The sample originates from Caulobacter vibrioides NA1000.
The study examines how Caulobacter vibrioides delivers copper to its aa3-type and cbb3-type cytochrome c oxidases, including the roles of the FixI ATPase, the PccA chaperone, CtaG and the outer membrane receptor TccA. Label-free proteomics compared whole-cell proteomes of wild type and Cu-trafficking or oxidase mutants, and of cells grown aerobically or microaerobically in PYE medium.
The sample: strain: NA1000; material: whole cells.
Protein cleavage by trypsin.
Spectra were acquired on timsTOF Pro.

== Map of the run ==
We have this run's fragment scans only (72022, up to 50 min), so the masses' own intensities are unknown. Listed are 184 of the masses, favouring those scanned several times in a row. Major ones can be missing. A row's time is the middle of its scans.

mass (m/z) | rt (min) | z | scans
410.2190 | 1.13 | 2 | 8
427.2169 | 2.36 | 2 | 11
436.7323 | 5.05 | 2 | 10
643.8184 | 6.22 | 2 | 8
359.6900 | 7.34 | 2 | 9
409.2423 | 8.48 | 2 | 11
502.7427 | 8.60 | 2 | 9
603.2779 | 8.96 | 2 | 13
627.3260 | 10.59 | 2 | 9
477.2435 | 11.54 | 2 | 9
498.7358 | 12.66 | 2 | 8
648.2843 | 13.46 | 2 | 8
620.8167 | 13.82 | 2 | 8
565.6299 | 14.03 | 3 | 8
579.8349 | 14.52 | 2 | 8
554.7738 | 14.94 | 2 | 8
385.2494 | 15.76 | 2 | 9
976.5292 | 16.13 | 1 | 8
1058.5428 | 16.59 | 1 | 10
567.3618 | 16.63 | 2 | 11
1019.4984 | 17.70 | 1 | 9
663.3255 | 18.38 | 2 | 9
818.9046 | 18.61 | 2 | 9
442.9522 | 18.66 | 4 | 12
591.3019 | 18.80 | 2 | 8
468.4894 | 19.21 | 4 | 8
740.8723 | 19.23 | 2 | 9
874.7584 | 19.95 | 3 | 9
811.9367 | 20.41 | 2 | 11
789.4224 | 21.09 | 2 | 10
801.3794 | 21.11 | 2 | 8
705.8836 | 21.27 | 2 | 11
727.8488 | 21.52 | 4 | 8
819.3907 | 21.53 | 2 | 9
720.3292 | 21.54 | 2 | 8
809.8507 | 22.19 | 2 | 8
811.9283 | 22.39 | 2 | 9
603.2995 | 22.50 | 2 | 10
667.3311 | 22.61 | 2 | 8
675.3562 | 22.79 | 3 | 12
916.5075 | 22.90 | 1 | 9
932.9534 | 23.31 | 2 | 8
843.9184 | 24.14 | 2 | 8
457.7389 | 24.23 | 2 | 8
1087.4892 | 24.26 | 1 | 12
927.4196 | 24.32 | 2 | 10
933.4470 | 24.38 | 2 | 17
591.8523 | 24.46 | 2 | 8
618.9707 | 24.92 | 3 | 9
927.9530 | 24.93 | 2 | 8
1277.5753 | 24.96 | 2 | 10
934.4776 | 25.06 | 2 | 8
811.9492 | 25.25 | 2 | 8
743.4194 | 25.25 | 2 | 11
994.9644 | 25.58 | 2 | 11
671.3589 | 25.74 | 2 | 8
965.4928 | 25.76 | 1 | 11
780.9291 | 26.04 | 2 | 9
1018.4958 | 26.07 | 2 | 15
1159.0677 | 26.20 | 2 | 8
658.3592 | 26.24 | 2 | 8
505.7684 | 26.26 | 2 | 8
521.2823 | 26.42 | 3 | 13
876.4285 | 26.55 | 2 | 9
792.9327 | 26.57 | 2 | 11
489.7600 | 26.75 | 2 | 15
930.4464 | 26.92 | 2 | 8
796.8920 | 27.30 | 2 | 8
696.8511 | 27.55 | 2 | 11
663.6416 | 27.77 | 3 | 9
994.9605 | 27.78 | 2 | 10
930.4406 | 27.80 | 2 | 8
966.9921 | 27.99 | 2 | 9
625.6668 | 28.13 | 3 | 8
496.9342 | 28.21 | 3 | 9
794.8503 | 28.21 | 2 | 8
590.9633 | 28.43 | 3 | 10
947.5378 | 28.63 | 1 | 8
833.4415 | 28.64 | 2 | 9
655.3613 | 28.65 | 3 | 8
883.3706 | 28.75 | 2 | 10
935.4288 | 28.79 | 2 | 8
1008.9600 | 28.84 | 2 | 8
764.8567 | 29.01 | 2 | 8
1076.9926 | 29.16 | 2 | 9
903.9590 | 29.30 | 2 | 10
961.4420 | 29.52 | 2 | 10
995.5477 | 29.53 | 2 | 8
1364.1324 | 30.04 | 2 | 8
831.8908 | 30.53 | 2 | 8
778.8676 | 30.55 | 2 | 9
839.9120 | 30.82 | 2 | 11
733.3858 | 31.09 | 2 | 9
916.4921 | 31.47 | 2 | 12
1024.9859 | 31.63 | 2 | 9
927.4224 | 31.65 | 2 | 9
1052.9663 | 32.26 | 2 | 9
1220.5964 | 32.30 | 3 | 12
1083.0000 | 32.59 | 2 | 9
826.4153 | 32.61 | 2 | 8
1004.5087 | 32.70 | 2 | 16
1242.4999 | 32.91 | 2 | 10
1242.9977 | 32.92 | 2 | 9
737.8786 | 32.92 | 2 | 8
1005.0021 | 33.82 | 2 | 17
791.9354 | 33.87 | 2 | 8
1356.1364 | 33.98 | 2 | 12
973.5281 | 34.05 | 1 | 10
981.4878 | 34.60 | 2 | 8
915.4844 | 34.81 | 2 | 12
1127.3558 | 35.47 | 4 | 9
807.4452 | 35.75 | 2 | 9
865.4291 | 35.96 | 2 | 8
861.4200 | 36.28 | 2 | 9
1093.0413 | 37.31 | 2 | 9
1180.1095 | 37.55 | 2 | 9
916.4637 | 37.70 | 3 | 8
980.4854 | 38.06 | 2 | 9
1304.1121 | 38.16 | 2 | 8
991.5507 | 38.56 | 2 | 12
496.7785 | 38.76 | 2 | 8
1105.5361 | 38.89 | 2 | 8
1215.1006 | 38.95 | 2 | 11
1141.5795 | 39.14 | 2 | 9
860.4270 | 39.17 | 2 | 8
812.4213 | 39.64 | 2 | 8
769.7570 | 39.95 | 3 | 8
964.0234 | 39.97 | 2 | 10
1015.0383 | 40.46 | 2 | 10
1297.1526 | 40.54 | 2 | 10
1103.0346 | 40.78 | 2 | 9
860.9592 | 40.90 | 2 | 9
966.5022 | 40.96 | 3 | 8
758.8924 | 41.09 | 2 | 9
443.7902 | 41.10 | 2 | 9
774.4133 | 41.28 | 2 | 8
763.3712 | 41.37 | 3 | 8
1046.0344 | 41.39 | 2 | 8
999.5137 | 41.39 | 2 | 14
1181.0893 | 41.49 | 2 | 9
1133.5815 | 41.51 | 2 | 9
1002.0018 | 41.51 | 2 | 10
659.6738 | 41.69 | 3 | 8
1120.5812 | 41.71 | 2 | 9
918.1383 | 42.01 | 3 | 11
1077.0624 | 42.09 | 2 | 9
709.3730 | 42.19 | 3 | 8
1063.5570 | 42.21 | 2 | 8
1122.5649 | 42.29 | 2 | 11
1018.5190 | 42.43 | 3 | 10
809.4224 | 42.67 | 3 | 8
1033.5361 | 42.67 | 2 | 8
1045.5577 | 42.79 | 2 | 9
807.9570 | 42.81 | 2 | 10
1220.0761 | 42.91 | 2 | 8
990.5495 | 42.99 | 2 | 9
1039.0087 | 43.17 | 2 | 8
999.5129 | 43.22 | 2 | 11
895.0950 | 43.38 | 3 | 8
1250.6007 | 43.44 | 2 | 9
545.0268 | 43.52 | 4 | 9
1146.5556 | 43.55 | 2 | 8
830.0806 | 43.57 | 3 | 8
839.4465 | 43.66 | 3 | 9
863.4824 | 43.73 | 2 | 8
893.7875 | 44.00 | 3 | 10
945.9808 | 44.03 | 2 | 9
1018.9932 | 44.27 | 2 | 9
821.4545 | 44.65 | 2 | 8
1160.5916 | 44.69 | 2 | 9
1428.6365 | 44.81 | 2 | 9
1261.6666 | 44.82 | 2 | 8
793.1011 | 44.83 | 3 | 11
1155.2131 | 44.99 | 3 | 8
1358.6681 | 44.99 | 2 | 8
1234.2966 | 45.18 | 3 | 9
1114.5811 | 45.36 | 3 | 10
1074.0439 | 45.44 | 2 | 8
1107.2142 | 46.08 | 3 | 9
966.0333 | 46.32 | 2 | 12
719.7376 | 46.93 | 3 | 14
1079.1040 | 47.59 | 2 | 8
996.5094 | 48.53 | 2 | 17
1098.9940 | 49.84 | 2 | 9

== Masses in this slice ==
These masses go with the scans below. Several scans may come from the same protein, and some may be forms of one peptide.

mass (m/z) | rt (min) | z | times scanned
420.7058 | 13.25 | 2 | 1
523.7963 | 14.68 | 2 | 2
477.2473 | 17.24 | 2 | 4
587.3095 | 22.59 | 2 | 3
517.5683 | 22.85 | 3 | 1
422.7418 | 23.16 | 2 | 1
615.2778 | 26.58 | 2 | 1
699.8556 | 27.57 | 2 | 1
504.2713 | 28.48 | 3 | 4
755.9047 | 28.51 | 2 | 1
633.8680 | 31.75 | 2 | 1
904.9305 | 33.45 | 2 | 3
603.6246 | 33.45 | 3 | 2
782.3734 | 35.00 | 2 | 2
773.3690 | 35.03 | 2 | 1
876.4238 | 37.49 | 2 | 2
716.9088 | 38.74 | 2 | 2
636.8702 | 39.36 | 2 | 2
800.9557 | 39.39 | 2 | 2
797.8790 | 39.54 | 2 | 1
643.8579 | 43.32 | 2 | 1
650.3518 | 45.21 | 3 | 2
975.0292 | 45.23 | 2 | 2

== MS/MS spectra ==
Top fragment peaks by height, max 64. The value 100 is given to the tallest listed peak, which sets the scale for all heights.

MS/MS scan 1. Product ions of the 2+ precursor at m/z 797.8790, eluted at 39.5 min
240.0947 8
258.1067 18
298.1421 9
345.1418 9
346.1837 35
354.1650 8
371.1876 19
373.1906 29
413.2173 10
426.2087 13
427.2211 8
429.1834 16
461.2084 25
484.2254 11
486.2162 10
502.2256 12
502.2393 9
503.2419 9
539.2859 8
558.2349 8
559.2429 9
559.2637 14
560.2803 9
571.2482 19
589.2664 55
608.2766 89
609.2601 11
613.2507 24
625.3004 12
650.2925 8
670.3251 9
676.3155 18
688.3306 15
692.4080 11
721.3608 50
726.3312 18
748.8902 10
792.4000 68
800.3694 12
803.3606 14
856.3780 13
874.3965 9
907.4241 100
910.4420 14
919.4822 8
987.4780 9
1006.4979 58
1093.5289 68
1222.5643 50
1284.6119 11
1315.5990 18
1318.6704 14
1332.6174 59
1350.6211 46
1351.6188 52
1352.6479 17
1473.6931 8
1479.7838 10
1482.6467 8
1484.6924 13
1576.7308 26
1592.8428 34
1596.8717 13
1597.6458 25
Likeliest peptide: MLQESVDALFDNGR (prob. 99%)
Protein: DNA-directed RNA polymerase subunit beta' (rpoC, Q9AAU1)
Peaks accounted for: int(QE) 258.1067, int(QES) 345.1418, y(3) 346.1837, b(3) 373.1906, y(4) 461.2084, b(4)-H2O 484.2254, b(4) 502.2393, b(5)-H2O 571.2482, b(5) 589.2664, y(5) 608.2766, b(6)-H2O 670.3251, b(6) 688.3306, y(6) 721.3608, y(7) 792.4000, b(7) 803.3606, b(8)-H2O 856.3780, b(8) 874.3965, y(8) 907.4241, b(9) 987.4780, y(9) 1006.4979, y(10) 1093.5289, y(11) 1222.5643, y(12)-H2O 1332.6174, y(12) 1350.6211, y(12)+i 1351.6188

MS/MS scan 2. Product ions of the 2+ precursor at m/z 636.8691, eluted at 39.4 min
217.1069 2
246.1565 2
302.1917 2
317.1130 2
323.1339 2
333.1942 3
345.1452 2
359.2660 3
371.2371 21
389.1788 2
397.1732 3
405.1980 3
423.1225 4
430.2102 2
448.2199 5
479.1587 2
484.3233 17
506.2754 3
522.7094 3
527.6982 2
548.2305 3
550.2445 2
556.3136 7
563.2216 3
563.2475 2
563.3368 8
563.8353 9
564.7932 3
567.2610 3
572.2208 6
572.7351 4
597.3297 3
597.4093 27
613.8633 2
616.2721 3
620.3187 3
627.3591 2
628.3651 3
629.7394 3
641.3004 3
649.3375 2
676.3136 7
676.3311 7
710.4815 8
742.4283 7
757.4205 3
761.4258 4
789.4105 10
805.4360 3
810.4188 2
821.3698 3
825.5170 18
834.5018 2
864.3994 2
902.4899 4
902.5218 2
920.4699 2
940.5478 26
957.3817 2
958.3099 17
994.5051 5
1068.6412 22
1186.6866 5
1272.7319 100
Likeliest peptide: FGKDDIIIPVR (prob. 99%)
Protein: DNA-directed RNA polymerase subunit beta' (rpoC, Q9AAU1)
Peaks accounted for: b(3) 333.1942, y(3) 371.2371, b(4)-H2O 430.2102, b(4) 448.2199, y(4) 484.3233, b(5) 563.2475, y(10)(2+) 563.3368, y(10)(2+)+i 563.8353, y(5) 597.4093, precursor-NH3(2+) 628.3651, b(6) 676.3311, y(6) 710.4815, b(7) 789.4105, y(7) 825.5170, b(8) 902.4899, y(8) 940.5478, y(9) 1068.6412, precursor 1272.7319

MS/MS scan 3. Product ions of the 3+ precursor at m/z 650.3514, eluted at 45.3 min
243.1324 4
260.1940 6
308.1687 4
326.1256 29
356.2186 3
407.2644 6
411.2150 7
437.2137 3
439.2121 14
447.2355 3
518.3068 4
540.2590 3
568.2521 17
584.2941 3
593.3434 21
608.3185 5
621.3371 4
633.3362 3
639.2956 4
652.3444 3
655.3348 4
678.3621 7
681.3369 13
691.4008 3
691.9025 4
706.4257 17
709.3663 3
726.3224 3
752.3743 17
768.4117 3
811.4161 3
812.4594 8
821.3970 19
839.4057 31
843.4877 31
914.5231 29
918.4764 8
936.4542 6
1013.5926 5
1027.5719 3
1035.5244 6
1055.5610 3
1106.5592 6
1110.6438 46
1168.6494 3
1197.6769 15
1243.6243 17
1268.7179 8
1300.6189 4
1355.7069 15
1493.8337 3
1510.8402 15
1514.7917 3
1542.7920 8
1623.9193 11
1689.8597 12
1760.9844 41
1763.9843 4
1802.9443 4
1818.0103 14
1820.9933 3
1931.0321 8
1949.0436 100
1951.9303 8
Likeliest peptide: MGHIELASPVAHIWFLK (prob. 99%)
Protein: DNA-directed RNA polymerase subunit beta' (rpoC, Q9AAU1)
Peaks accounted for: int(IE) 243.1324, y(2) 260.1940, int(GHI) 308.1687, b(3) 326.1256, int(IEL) 356.2186, y(3) 407.2644, a(4) 411.2150, int(GHIE) 437.2137, b(4) 439.2121, int(IWF) 447.2355, int(PVAHI) 518.3068, a(5) 540.2590, b(5) 568.2521, int(HIWF) 584.2941, y(4) 593.3434, b(6) 681.3369, y(12)(2+) 691.4008, y(12)(2+)+i 691.9025, y(5) 706.4257, b(7) 752.3743, a(8) 811.4161, y(14)(2+) 812.4594, b(8)-H2O 821.3970, b(8) 839.4057, y(6) 843.4877, y(7) 914.5231, b(9) 936.4542, y(8) 1013.5926, b(10) 1035.5244, b(11) 1106.5592, y(9) 1110.6438, y(10) 1197.6769, b(12) 1243.6243, y(11) 1268.7179, y(13) 1510.8402, a(14) 1514.7917, b(14) 1542.7920, y(14) 1623.9193, b(15) 1689.8597, y(15) 1760.9844, b(16) 1802.9443, y(16) 1818.0103, precursor 1949.0436

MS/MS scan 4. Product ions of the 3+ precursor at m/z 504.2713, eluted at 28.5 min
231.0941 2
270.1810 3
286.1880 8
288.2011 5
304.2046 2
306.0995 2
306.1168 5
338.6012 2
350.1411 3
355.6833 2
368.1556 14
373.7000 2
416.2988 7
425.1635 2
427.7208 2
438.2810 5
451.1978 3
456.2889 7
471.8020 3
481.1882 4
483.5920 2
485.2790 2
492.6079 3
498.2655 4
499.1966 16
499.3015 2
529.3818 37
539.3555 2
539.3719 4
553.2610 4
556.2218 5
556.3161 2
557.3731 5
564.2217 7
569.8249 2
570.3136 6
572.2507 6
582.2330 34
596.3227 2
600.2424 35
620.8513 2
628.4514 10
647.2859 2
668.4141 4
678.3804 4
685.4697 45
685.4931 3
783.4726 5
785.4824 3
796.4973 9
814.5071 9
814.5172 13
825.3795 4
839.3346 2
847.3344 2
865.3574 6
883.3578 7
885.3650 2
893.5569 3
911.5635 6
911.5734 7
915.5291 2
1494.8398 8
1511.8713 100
Likeliest peptide: HTEMTPEGVLLRK (prob. 99%)
Protein: DNA-directed RNA polymerase subunit beta' (rpoC, Q9AAU1)
Peaks accounted for: int(GVL) 270.1810, y(2)-NH3 286.1880, b(3)-H2O 350.1411, b(3) 368.1556, y(3) 416.2988, y(8)(2+) 456.2889, b(4)-H2O 481.1882, precursor-H2O(3+) 498.2655, b(4) 499.1966, y(4) 529.3818, a(5) 572.2507, b(5)-H2O 582.2330, b(5) 600.2424, y(5) 628.4514, y(12)-H2O(2+) 678.3804, y(6) 685.4697, y(7)-H2O 796.4973, y(7) 814.5172, b(8)-H2O 865.3574, b(8) 883.3578, y(8)-H2O 893.5569, y(8) 911.5635

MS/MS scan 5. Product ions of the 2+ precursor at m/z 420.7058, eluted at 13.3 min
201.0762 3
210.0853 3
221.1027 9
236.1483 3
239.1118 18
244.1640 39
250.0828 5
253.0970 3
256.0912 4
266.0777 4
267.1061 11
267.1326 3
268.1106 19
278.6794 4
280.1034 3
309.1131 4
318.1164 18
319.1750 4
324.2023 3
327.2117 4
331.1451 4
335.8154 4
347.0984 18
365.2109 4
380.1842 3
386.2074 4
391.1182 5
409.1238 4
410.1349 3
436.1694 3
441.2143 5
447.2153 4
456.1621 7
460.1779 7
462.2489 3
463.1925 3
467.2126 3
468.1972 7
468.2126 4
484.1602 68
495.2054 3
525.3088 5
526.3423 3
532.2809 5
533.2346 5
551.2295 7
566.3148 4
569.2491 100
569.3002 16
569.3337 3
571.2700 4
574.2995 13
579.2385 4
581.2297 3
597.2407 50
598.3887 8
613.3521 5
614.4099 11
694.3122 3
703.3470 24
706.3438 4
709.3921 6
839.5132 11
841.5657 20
Likeliest peptide: HEC(cam)GLPK (prob. 85%)
Protein: DNA-directed RNA polymerase subunit beta' (rpoC, Q9AAU1)
Peaks accounted for: a(2) 239.1118, y(2) 244.1640, b(2) 267.1061, int(EC(cam)G) 347.0984, b(3)-H2O 409.1238, a(4) 456.1621, b(4) 484.1602, a(5) 569.2491, y(5) 574.2995, b(5)-H2O 579.2385, b(5) 597.2407, y(6) 703.3470

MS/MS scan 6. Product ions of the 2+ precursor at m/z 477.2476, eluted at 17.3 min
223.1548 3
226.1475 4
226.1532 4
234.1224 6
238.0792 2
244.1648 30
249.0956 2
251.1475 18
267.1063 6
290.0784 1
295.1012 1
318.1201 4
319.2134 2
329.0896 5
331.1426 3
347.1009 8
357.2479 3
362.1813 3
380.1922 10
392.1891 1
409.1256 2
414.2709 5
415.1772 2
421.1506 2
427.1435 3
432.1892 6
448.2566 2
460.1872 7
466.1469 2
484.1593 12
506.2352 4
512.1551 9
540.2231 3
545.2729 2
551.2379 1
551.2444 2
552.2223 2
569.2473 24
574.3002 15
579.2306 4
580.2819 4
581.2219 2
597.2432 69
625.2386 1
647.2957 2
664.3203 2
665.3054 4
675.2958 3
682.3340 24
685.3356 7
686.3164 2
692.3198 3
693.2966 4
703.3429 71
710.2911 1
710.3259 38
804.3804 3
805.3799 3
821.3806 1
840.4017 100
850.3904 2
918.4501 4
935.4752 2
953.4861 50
Against scan 5, the neutral mass is about 113.08 Da heavier. The peaks in common include that scan's y(2), y(5) and y(6). Shifted by that mass: that scan's b(2) to 380.1922 (b(3) here), b(4) to 597.2432 (b(5) here), b(5) to 710.3259 (b(6) here).
Likeliest peptide: LHEC(cam)GLPK (prob. 99%)
Protein: DNA-directed RNA polymerase subunit beta' (rpoC, Q9AAU1)
Peaks accounted for: a(2) 223.1548, y(2)-H2O 226.1532, y(2) 244.1648, int(HE-H2O) 249.0956, b(2) 251.1475, int(HE) 267.1063, int(EC(cam)) 290.0784, int(EC(cam)G-H2O) 329.0896, int(C(cam)GL) 331.1426, int(EC(cam)G) 347.1009, y(3) 357.2479, b(3)-H2O 362.1813, b(3) 380.1922, y(4) 414.2709, int(EC(cam)GL) 460.1872, int(HEC(cam)G) 484.1593, b(4) 540.2231, a(5) 569.2473, y(5) 574.3002, b(5)-H2O 579.2306, b(5) 597.2432, a(6) 682.3340, y(6)-H2O 685.3356, y(6)-NH3 686.3164, b(6)-H2O 692.3198, y(6) 703.3429, b(6) 710.3259, y(7) 840.4017, precursor 953.4861

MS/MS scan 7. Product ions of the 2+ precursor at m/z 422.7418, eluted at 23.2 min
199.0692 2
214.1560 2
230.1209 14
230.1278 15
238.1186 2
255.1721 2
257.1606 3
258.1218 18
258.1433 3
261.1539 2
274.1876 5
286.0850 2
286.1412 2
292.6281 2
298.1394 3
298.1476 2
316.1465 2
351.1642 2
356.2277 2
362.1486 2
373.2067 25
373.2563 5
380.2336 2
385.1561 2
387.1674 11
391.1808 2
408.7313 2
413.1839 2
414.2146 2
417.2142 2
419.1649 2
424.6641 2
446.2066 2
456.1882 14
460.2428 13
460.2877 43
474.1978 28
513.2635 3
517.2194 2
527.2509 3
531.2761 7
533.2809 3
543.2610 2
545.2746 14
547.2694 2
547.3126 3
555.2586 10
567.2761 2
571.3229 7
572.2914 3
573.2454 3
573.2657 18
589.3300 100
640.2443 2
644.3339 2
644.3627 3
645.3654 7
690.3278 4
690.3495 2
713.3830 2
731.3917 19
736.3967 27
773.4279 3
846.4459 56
Likeliest peptide: ISLASPEK (prob. 90%)
Protein: DNA-directed RNA polymerase subunit beta' (rpoC, Q9AAU1)
Peaks accounted for: y(2)-H2O 258.1433, y(3) 373.2067, y(4) 460.2428, y(5)-H2O 513.2635, y(5) 531.2761, y(6) 644.3627, y(7)-H2O 713.3830, y(7) 731.3917

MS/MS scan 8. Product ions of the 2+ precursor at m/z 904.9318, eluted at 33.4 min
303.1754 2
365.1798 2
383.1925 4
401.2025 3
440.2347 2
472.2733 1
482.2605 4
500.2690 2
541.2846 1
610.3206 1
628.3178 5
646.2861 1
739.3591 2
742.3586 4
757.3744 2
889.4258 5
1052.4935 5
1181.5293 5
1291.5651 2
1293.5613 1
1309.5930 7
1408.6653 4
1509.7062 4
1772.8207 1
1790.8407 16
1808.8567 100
Likeliest peptide: EGLTVQEYFNSTHGAR (prob. 99%)
Protein: DNA-directed RNA polymerase subunit beta' (rpoC, Q9AAU1)
Peaks accounted for: y(3) 303.1754, b(4)-H2O 383.1925, b(4) 401.2025, y(4) 440.2347, a(5) 472.2733, b(5)-H2O 482.2605, b(5) 500.2690, y(5) 541.2846, b(6)-H2O 610.3206, b(6) 628.3178, y(11)-H2O(2+) 646.2861, b(7)-H2O 739.3591, y(7) 742.3586, b(7) 757.3744, y(8) 889.4258, y(9) 1052.4935, b(10) 1181.5293, y(11)-H2O 1291.5651, y(11) 1309.5930, y(12) 1408.6653, y(13) 1509.7062, precursor 1808.8567

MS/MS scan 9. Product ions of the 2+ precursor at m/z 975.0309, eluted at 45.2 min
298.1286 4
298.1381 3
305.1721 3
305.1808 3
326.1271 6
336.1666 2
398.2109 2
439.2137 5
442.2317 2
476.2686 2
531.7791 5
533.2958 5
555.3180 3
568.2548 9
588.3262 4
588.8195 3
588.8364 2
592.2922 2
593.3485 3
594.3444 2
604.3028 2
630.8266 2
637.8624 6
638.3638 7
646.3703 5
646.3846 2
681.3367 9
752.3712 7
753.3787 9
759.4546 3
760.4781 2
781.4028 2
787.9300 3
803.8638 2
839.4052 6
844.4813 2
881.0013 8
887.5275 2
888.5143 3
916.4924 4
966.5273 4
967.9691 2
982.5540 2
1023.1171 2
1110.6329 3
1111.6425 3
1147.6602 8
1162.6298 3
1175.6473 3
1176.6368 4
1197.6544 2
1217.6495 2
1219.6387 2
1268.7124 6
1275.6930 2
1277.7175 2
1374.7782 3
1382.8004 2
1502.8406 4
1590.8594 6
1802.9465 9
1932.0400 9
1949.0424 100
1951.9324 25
Same neutral mass as scan 3, in a different charge state and at about the same time. The peaks in common include that scan's b(6), b(7), b(8), b(16), y(4), y(9), y(10) and y(11).
Likeliest peptide: MGHIELASPVAHIWFLK (prob. 99%)
Protein: DNA-directed RNA polymerase subunit beta' (rpoC, Q9AAU1)
Peaks accounted for: a(3) 298.1286, b(3) 326.1271, b(4) 439.2137, b(5) 568.2548, y(4) 593.3485, b(6) 681.3367, b(7) 752.3712, b(8) 839.4052, y(15)(2+) 881.0013, precursor-NH3(2+) 966.5273, y(9) 1110.6329, y(9)+i 1111.6425, y(10) 1197.6544, y(11) 1268.7124, b(16) 1802.9465, precursor 1949.0424

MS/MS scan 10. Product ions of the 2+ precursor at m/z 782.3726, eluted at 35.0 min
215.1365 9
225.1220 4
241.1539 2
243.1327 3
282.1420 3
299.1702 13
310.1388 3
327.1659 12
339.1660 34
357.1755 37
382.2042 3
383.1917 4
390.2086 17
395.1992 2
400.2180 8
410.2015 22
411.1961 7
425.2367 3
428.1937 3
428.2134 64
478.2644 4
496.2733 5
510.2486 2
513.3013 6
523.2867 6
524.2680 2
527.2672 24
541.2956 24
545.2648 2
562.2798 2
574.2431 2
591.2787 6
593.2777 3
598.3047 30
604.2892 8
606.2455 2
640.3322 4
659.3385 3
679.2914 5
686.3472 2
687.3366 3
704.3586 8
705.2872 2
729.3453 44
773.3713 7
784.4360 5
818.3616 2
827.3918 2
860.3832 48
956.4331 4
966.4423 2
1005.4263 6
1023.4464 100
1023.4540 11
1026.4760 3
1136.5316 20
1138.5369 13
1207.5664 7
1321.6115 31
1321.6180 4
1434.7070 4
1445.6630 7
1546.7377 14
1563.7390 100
Likeliest peptide: EINAIYMMAHSGAR (prob. 99%)
Protein: DNA-directed RNA polymerase subunit beta' (rpoC, Q9AAU1)
Peaks accounted for: a(2) 215.1365, b(2)-H2O 225.1220, b(2) 243.1327, int(INA) 299.1702, b(3)-H2O 339.1660, b(3) 357.1755, y(4) 390.2086, a(4) 400.2180, b(4)-H2O 410.2015, b(4) 428.2134, a(5) 513.3013, b(5)-H2O 523.2867, b(5)-NH3 524.2680, y(5) 527.2672, b(5) 541.2956, y(6) 598.3047, y(11)(2+) 604.2892, b(6)-H2O 686.3472, b(6)-NH3 687.3366, b(6) 704.3586, y(7) 729.3453, precursor-H2O(2+) 773.3713, y(8) 860.3832, b(8) 966.4423, y(9) 1023.4464, y(10) 1136.5316, y(11) 1207.5664, y(12) 1321.6115, y(13) 1434.7070, precursor 1563.7390

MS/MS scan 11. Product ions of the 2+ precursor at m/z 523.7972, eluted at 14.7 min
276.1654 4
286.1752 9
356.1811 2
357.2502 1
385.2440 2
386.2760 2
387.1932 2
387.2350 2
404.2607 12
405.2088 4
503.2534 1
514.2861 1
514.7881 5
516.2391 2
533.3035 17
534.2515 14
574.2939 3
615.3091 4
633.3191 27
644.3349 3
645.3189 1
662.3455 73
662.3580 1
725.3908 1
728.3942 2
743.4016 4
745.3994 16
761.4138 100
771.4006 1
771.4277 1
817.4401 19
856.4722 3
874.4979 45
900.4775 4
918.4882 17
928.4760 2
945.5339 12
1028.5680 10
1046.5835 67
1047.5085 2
Likeliest peptide: TAIVEETRK (prob. 99%)
Protein: DNA-directed RNA polymerase subunit beta' (rpoC, Q9AAU1)
Peaks accounted for: b(3) 286.1752, a(4) 357.2502, b(4) 385.2440, y(3)-NH3 387.2350, y(3) 404.2607, b(5) 514.2861, precursor-H2O(2+) 514.7881, int(EETR) 516.2391, y(4) 533.3035, y(5)-H2O 644.3349, y(5)-NH3 645.3189, y(5) 662.3455, y(6)-H2O 743.4016, y(6) 761.4138, y(7) 874.4979, b(8) 900.4775, y(8) 945.5339, precursor 1046.5835

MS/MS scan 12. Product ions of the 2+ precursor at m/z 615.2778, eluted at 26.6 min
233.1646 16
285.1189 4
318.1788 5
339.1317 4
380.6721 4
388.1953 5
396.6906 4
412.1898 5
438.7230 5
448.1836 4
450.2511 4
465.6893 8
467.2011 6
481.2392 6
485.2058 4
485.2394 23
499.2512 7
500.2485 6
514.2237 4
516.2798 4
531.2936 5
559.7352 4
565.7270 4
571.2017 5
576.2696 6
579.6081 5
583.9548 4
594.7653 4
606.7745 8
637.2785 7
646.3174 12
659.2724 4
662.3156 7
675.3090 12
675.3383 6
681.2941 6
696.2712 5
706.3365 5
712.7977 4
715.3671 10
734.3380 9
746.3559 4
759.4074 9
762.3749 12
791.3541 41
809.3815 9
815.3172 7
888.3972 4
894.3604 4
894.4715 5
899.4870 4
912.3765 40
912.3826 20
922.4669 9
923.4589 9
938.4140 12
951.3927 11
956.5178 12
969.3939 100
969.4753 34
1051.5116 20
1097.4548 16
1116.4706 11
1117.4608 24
Likeliest peptide: IFGPTKDYEC(cam) (prob. 99%)
Protein: DNA-directed RNA polymerase subunit beta' (rpoC, Q9AAU1)
Peaks accounted for: a(2) 233.1646, b(3) 318.1788, y(7)-NH3(2+) 448.1836, y(8)(2+) 485.2058, b(5) 516.2798, precursor-NH3(2+) 606.7745, y(5)-H2O 696.2712, int(PTKDYE) 734.3380, b(7) 759.4074, y(6) 815.3172, y(7)-H2O 894.3604, a(8) 894.4715, y(7) 912.3765, b(8) 922.4669, y(8)-H2O 951.3927, y(8) 969.3939, b(9) 1051.5116, y(9) 1116.4706

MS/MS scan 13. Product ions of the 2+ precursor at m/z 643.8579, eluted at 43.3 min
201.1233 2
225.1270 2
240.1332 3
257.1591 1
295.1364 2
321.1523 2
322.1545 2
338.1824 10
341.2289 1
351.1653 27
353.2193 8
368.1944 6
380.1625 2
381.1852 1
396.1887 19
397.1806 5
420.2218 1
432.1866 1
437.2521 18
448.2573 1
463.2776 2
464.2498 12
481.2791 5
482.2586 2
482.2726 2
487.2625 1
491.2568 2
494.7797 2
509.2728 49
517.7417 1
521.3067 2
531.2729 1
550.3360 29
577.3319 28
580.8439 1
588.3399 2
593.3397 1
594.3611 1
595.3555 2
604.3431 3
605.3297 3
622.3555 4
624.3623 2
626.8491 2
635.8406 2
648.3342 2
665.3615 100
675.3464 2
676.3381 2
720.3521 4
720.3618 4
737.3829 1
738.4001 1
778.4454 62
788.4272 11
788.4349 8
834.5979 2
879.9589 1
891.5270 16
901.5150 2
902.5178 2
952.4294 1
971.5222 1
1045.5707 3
Likeliest peptide: (pyro)-EIGNLIDIVYR (prob. 90%)
Protein: DNA-directed RNA polymerase subunit beta' (rpoC, Q9AAU1)
Peaks accounted for: b(2) 225.1270, y(2)-NH3 321.1523, y(2) 338.1824, a(4) 368.1944, b(4) 396.1887, y(3)-NH3 420.2218, y(3) 437.2521, a(5) 481.2791, b(5)-H2O 491.2568, y(8)-NH3(2+) 494.7797, b(5) 509.2728, y(4) 550.3360, y(10)(2+) 588.3399, a(6) 594.3611, b(6)-H2O 604.3431, b(6)-NH3 605.3297, b(6) 622.3555, y(5)-NH3 648.3342, y(5) 665.3615, b(7)-NH3 720.3521, b(7) 737.3829, y(6) 778.4454, y(7) 891.5270, y(9)-NH3 1045.5707

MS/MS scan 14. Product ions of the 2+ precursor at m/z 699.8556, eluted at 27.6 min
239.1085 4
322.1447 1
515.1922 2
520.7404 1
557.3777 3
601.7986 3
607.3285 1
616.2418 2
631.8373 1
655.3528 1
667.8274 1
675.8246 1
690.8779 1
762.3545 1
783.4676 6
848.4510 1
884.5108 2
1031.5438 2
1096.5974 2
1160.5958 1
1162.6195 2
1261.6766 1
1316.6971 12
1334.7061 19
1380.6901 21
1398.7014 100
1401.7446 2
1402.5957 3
Likeliest peptide: HTEM(ox)TPEGVLLR (prob. 90%)
Protein: DNA-directed RNA polymerase subunit beta' (rpoC, Q9AAU1)
Peaks accounted for: b(4) 515.1922, y(5) 557.3777, b(5) 616.2418, y(7) 783.4676, y(8) 884.5108, y(9) 1031.5438, y(10)-CH4SO 1096.5974, y(10) 1160.5958, precursor 1398.7014

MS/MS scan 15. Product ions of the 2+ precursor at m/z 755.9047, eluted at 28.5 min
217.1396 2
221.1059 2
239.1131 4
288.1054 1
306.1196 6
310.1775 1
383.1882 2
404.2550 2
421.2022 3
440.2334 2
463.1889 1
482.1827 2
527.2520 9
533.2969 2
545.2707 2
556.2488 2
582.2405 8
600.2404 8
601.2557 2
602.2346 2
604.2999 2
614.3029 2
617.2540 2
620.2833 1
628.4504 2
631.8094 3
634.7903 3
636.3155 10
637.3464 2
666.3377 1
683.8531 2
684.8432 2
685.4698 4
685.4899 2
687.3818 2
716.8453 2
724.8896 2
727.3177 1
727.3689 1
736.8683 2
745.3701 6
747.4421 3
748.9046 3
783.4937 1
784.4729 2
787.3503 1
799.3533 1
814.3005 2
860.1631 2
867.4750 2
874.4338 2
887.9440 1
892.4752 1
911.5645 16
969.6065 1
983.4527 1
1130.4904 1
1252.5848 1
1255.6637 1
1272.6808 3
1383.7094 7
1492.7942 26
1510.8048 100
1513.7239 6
The same neutral mass as scan 4, in a different charge state and at about the same time. Shared peaks include that scan's b(5), y(5), y(6) and y(8).
Likeliest peptide: HTEMTPEGVLLRK (prob. 90%)
Protein: DNA-directed RNA polymerase subunit beta' (rpoC, Q9AAU1)
Peaks accounted for: b(2)-H2O 221.1059, b(2) 239.1131, b(5)-H2O 582.2405, b(5) 600.2404, y(5) 628.4504, y(6) 685.4698, y(12)(2+) 687.3818, y(8) 911.5645, y(11)-NH3 1255.6637, y(11) 1272.6808, precursor 1510.8048

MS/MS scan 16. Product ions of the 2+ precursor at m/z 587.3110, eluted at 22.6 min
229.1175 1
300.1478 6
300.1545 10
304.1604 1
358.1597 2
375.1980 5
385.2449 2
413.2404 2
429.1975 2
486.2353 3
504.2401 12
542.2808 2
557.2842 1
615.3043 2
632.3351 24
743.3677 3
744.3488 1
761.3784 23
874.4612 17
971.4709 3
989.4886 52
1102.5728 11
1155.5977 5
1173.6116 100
Likeliest peptide: AIDLEKEAER (prob. 99%)
Protein: DNA-directed RNA polymerase subunit beta' (rpoC, Q9AAU1)
Peaks accounted for: int(ID) 229.1175, b(3) 300.1545, y(2) 304.1604, int(DLE) 358.1597, y(3) 375.1980, a(4) 385.2449, b(4) 413.2404, y(4) 504.2401, b(5) 542.2808, y(5)-NH3 615.3043, y(5) 632.3351, y(6)-H2O 743.3677, y(6)-NH3 744.3488, y(6) 761.3784, y(7) 874.4612, y(8)-H2O 971.4709, y(8) 989.4886, y(9) 1102.5728, precursor 1173.6116

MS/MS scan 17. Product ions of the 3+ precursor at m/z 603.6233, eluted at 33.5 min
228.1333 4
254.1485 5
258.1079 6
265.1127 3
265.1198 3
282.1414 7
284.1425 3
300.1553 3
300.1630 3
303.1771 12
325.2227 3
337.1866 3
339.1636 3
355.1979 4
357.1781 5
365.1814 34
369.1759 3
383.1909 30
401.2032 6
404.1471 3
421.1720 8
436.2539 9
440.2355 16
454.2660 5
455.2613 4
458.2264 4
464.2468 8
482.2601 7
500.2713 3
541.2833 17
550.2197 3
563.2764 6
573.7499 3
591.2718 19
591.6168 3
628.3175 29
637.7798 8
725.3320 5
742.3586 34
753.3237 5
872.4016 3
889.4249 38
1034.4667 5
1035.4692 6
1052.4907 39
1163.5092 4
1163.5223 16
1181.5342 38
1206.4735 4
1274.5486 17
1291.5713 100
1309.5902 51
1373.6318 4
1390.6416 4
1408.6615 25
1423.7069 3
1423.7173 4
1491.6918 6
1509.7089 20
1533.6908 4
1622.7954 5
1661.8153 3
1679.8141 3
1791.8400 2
The same neutral mass as scan 8, at another charge and at about the same time. Recurring here: that scan's y(4), y(5), y(7), y(8), y(9), y(11), y(12) and y(13).
Likeliest peptide: EGLTVQEYFNSTHGAR (prob. 99%)
Protein: DNA-directed RNA polymerase subunit beta' (rpoC, Q9AAU1)
Peaks accounted for: int(VQ) 228.1333, int(QE) 258.1079, b(3)-H2O 282.1414, b(3) 300.1553, y(3) 303.1771, int(VQE-H2O) 339.1636, int(VQE) 357.1781, b(4)-H2O 383.1909, b(4) 401.2032, int(QEY) 421.1720, y(4) 440.2355, int(TVQE) 458.2264, b(5)-H2O 482.2601, b(5) 500.2713, y(5) 541.2833, y(10)(2+) 591.2718, y(7)-NH3 725.3320, y(7) 742.3586, y(8)-NH3 872.4016, y(8) 889.4249, y(9)-NH3 1035.4692, y(9) 1052.4907, y(11)-H2O 1291.5713, y(11) 1309.5902, y(12)-H2O 1390.6416, y(12) 1408.6615, y(13)-H2O 1491.6918, y(13) 1509.7089, y(14) 1622.7954, y(15)-H2O 1661.8153, y(15) 1679.8141

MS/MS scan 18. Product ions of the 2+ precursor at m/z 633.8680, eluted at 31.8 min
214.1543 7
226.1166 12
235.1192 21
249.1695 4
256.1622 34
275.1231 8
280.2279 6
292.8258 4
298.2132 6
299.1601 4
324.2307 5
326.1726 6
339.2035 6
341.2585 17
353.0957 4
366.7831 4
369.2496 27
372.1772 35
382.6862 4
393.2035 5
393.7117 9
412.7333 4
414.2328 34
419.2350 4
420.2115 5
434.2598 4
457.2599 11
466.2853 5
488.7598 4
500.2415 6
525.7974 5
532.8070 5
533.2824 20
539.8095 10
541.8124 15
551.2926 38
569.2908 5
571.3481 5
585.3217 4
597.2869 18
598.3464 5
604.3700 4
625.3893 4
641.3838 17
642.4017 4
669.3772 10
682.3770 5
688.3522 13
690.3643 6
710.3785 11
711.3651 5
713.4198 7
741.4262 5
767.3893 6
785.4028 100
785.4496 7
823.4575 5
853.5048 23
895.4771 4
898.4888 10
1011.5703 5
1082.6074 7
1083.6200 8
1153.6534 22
Likeliest peptide: IAALLPHHPQIG (prob. 99%)
Protein: DNA-directed RNA polymerase subunit beta' (rpoC, Q9AAU1)
Peaks accounted for: int(PQ) 226.1166, int(PH) 235.1192, b(3) 256.1622, int(HH) 275.1231, int(ALL) 298.2132, int(PQI) 339.2035, b(4) 369.2496, int(PHH) 372.1772, y(7)(2+) 393.2035, y(4) 414.2328, b(10)(2+) 539.8095, y(10)(2+) 541.8124, y(5) 551.2926, int(PHHPQ) 597.2869, y(6) 688.3522, y(7) 785.4028, b(8) 853.5048, y(8) 898.4888, y(9) 1011.5703, y(10) 1082.6074, y(10)+i 1083.6200, y(11) 1153.6534

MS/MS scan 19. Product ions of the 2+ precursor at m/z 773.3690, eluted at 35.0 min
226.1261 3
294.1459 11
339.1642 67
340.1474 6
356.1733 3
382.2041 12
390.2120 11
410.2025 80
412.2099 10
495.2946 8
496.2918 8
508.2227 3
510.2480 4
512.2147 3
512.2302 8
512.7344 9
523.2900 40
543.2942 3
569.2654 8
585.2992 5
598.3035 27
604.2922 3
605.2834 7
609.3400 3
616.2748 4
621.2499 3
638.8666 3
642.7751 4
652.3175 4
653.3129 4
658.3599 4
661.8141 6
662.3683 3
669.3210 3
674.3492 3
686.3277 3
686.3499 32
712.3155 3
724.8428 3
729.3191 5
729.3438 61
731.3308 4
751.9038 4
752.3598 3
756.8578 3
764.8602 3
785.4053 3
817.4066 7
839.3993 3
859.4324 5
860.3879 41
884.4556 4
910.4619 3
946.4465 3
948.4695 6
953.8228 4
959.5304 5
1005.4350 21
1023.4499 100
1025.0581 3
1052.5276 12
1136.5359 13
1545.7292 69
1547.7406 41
Relative to scan 10, this peptide measures about 18.01 Da lighter. Shared peaks include scan 10's y(4), y(6), y(7), y(8), y(9), y(10) and y(11)(2+). Moved by the same mass: scan 10's b(3) to 339.1642, b(4) to 410.2025, b(5) to 523.2900, b(6) to 686.3499.
Likeliest peptide: (pyro)-EINAIYMMAHSGAR (prob. 75%)
Protein: DNA-directed RNA polymerase subunit beta' (rpoC, Q9AAU1), if the peptide is right
Peaks accounted for: b(3) 339.1642, int(MAH) 340.1474, y(7)-H2O(2+) 356.1733, y(4) 390.2120, b(4) 410.2025, a(5) 495.2946, y(5)-NH3 510.2480, y(9)(2+) 512.2302, y(9)(2+)+i 512.7344, b(5) 523.2900, y(6) 598.3035, y(11)(2+) 604.2922, y(12)-H2O(2+) 652.3175, a(6) 658.3599, b(6)-NH3 669.3210, b(6) 686.3499, y(7)-NH3 712.3155, y(7) 729.3438, precursor-NH3(2+) 764.8602, b(7) 817.4066, y(8) 860.3879, y(9)-H2O 1005.4350, y(9) 1023.4499, y(10) 1136.5359, precursor 1545.7292

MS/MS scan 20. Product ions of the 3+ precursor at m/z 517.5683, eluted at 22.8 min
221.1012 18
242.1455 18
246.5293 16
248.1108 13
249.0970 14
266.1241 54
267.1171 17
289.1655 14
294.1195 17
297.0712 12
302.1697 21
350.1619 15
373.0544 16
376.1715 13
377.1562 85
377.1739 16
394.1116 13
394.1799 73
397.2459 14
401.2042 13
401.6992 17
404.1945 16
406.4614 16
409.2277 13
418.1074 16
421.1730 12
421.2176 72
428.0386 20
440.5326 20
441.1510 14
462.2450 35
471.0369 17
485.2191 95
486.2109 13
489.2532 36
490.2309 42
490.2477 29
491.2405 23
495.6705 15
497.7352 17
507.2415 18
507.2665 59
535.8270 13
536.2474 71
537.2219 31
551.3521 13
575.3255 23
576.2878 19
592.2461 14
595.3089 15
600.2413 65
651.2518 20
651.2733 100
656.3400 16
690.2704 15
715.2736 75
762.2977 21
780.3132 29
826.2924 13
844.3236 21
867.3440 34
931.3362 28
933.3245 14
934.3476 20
Likeliest peptide: QHQLLSEDDYM(ox)R (prob. 99%)
Protein: DNA-directed RNA polymerase subunit beta' (rpoC, Q9AAU1)
Peaks accounted for: b(2)-H2O 248.1108, b(2)-NH3 249.0970, b(2) 266.1241, b(5)-NH3(2+) 302.1697, b(3)-H2O 376.1715, b(3)-NH3 377.1562, b(3) 394.1799, y(3)-CH4SO 421.2176, y(3) 485.2191, b(4)-H2O 489.2532, b(4)-NH3 490.2477, b(4) 507.2665, y(4)-CH4SO 536.2474, y(4) 600.2413, y(5)-CH4SO 651.2733, y(5) 715.2736, y(6)-CH4SO 780.3132, y(6)-H2O 826.2924, y(6) 844.3236, y(7)-CH4SO 867.3440, y(7) 931.3362

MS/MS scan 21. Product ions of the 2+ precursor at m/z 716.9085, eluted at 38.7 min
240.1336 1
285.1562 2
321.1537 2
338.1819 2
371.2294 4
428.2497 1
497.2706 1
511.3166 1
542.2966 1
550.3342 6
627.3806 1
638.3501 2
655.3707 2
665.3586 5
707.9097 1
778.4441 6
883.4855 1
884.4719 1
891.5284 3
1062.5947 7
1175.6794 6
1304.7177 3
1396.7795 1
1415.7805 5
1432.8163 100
Relative to scan 13, this peptide measures about 146.10 Da heavier. Shared peaks include scan 13's y(2), y(4), y(5), y(6) and y(7). Moved by the same mass: scan 13's b(2) to 371.2294 (b(3) here), b(4) to 542.2966 (b(5) here), b(5) to 655.3707 (b(6) here), b(7) to 883.4855 (b(8) here).
Likeliest peptide: KEIGNLIDIVYR (prob. 99%)
Protein: DNA-directed RNA polymerase subunit beta' (rpoC, Q9AAU1)
Peaks accounted for: b(2)-H2O 240.1336, int(IGN) 285.1562, y(2)-NH3 321.1537, y(2) 338.1819, b(3) 371.2294, b(4) 428.2497, b(5) 542.2966, y(4) 550.3342, a(6) 627.3806, b(6)-NH3 638.3501, b(6) 655.3707, y(5) 665.3586, precursor-H2O(2+) 707.9097, y(6) 778.4441, b(8) 883.4855, y(7) 891.5284, y(9) 1062.5947, y(10) 1175.6794, y(11) 1304.7177, precursor 1432.8163

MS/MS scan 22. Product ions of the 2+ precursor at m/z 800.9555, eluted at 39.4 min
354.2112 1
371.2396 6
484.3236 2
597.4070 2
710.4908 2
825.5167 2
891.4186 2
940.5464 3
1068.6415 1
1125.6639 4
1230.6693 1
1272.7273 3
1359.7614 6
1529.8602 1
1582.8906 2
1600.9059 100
Relative to scan 2, this peptide measures about 328.17 Da heavier. Recurring here: that scan's y(3), y(4), y(5), y(6), y(7), y(8) and y(9). Shifted by that mass: scan 2's b(5) to 891.4186 (b(9) here), b(8) to 1230.6693 (b(12) here).
Likeliest peptide: AGISFGKDDIIIPVR (prob. 99%)
Protein: DNA-directed RNA polymerase subunit beta' (rpoC, Q9AAU1)
Peaks accounted for: y(3)-NH3 354.2112, y(3) 371.2396, y(4) 484.3236, y(5) 597.4070, y(6) 710.4908, y(7) 825.5167, b(9) 891.4186, y(8) 940.5464, y(9) 1068.6415, y(10) 1125.6639, b(12) 1230.6693, y(11) 1272.7273, y(12) 1359.7614, y(14) 1529.8602, precursor 1600.9059

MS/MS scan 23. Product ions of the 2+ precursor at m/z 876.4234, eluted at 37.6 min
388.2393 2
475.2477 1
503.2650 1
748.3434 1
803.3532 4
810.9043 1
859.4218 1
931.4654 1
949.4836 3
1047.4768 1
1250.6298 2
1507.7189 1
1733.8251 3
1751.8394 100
Compared with scan 1, this peptide measures about 157.09 Da heavier. Recurring here: scan 1's b(7). Shifted by that mass: that scan's y(3) to 503.2650 (y(4) here), y(7) to 949.4836 (y(8) here), y(10) to 1250.6298 (y(11) here), y(12) to 1507.7189 (y(13) here).
Likeliest peptide: MLQESVDALFDN(deam)GRR (prob. 90%)
Protein: DNA-directed RNA polymerase subunit beta' (rpoC, Q9AAU1)
Peaks accounted for: y(3) 388.2393, y(8)(2+) 475.2477, y(4) 503.2650, y(6)-NH3 748.3434, b(7) 803.3532, y(14)(2+) 810.9043, y(8)-H2O 931.4654, y(8) 949.4836, y(9)-NH3 1047.4768, y(11) 1250.6298, y(13) 1507.7189, precursor 1751.8394

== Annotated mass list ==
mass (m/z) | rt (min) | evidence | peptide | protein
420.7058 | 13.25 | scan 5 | HEC(cam)GLPK | rpoC
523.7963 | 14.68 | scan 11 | TAIVEETRK | rpoC
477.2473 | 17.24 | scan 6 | LHEC(cam)GLPK | rpoC
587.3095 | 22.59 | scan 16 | AIDLEKEAER | rpoC
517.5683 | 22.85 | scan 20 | QHQLLSEDDYM(ox)R | rpoC
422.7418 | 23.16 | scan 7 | ISLASPEK | rpoC
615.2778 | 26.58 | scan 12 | IFGPTKDYEC(cam) | rpoC
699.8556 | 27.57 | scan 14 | HTEM(ox)TPEGVLLR | rpoC
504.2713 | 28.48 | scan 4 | HTEMTPEGVLLRK | rpoC
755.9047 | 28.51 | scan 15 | HTEMTPEGVLLRK | rpoC
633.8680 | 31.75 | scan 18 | IAALLPHHPQIG | rpoC
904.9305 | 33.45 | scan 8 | EGLTVQEYFNSTHGAR | rpoC
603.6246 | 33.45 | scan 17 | EGLTVQEYFNSTHGAR | rpoC
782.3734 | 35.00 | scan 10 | EINAIYMMAHSGAR | rpoC
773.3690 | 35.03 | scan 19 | (pyro)-EINAIYMMAHSGAR (uncertain) | rpoC, if the peptide is right
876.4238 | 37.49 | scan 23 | MLQESVDALFDN(deam)GRR | rpoC
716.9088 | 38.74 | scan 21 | KEIGNLIDIVYR | rpoC
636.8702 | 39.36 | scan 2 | FGKDDIIIPVR | rpoC
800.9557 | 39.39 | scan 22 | AGISFGKDDIIIPVR | rpoC
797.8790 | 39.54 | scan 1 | MLQESVDALFDNGR | rpoC
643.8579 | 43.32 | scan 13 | (pyro)-EIGNLIDIVYR | rpoC
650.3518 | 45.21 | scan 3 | MGHIELASPVAHIWFLK | rpoC
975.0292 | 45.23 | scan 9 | MGHIELASPVAHIWFLK | rpoC

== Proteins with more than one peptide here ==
- Scans 1, 2, 3, 4, 5, 6, 7, 8, 9, 10, 11, 12, 13, 14, 15, 16, 17, 18, 20, 21, 22 and 23: 19 peptides of DNA-directed RNA polymerase subunit beta' (rpoC, Q9AAU1). These scans cover residues 23-30, 62-71, 103-119, 157-168, 193-202, 300-314, 365-372, 554-566, 577-588, 599-610, 635-649, 651-659, 714-727 and 761-776 of its 1396 residues. Scan 19 may belong here too.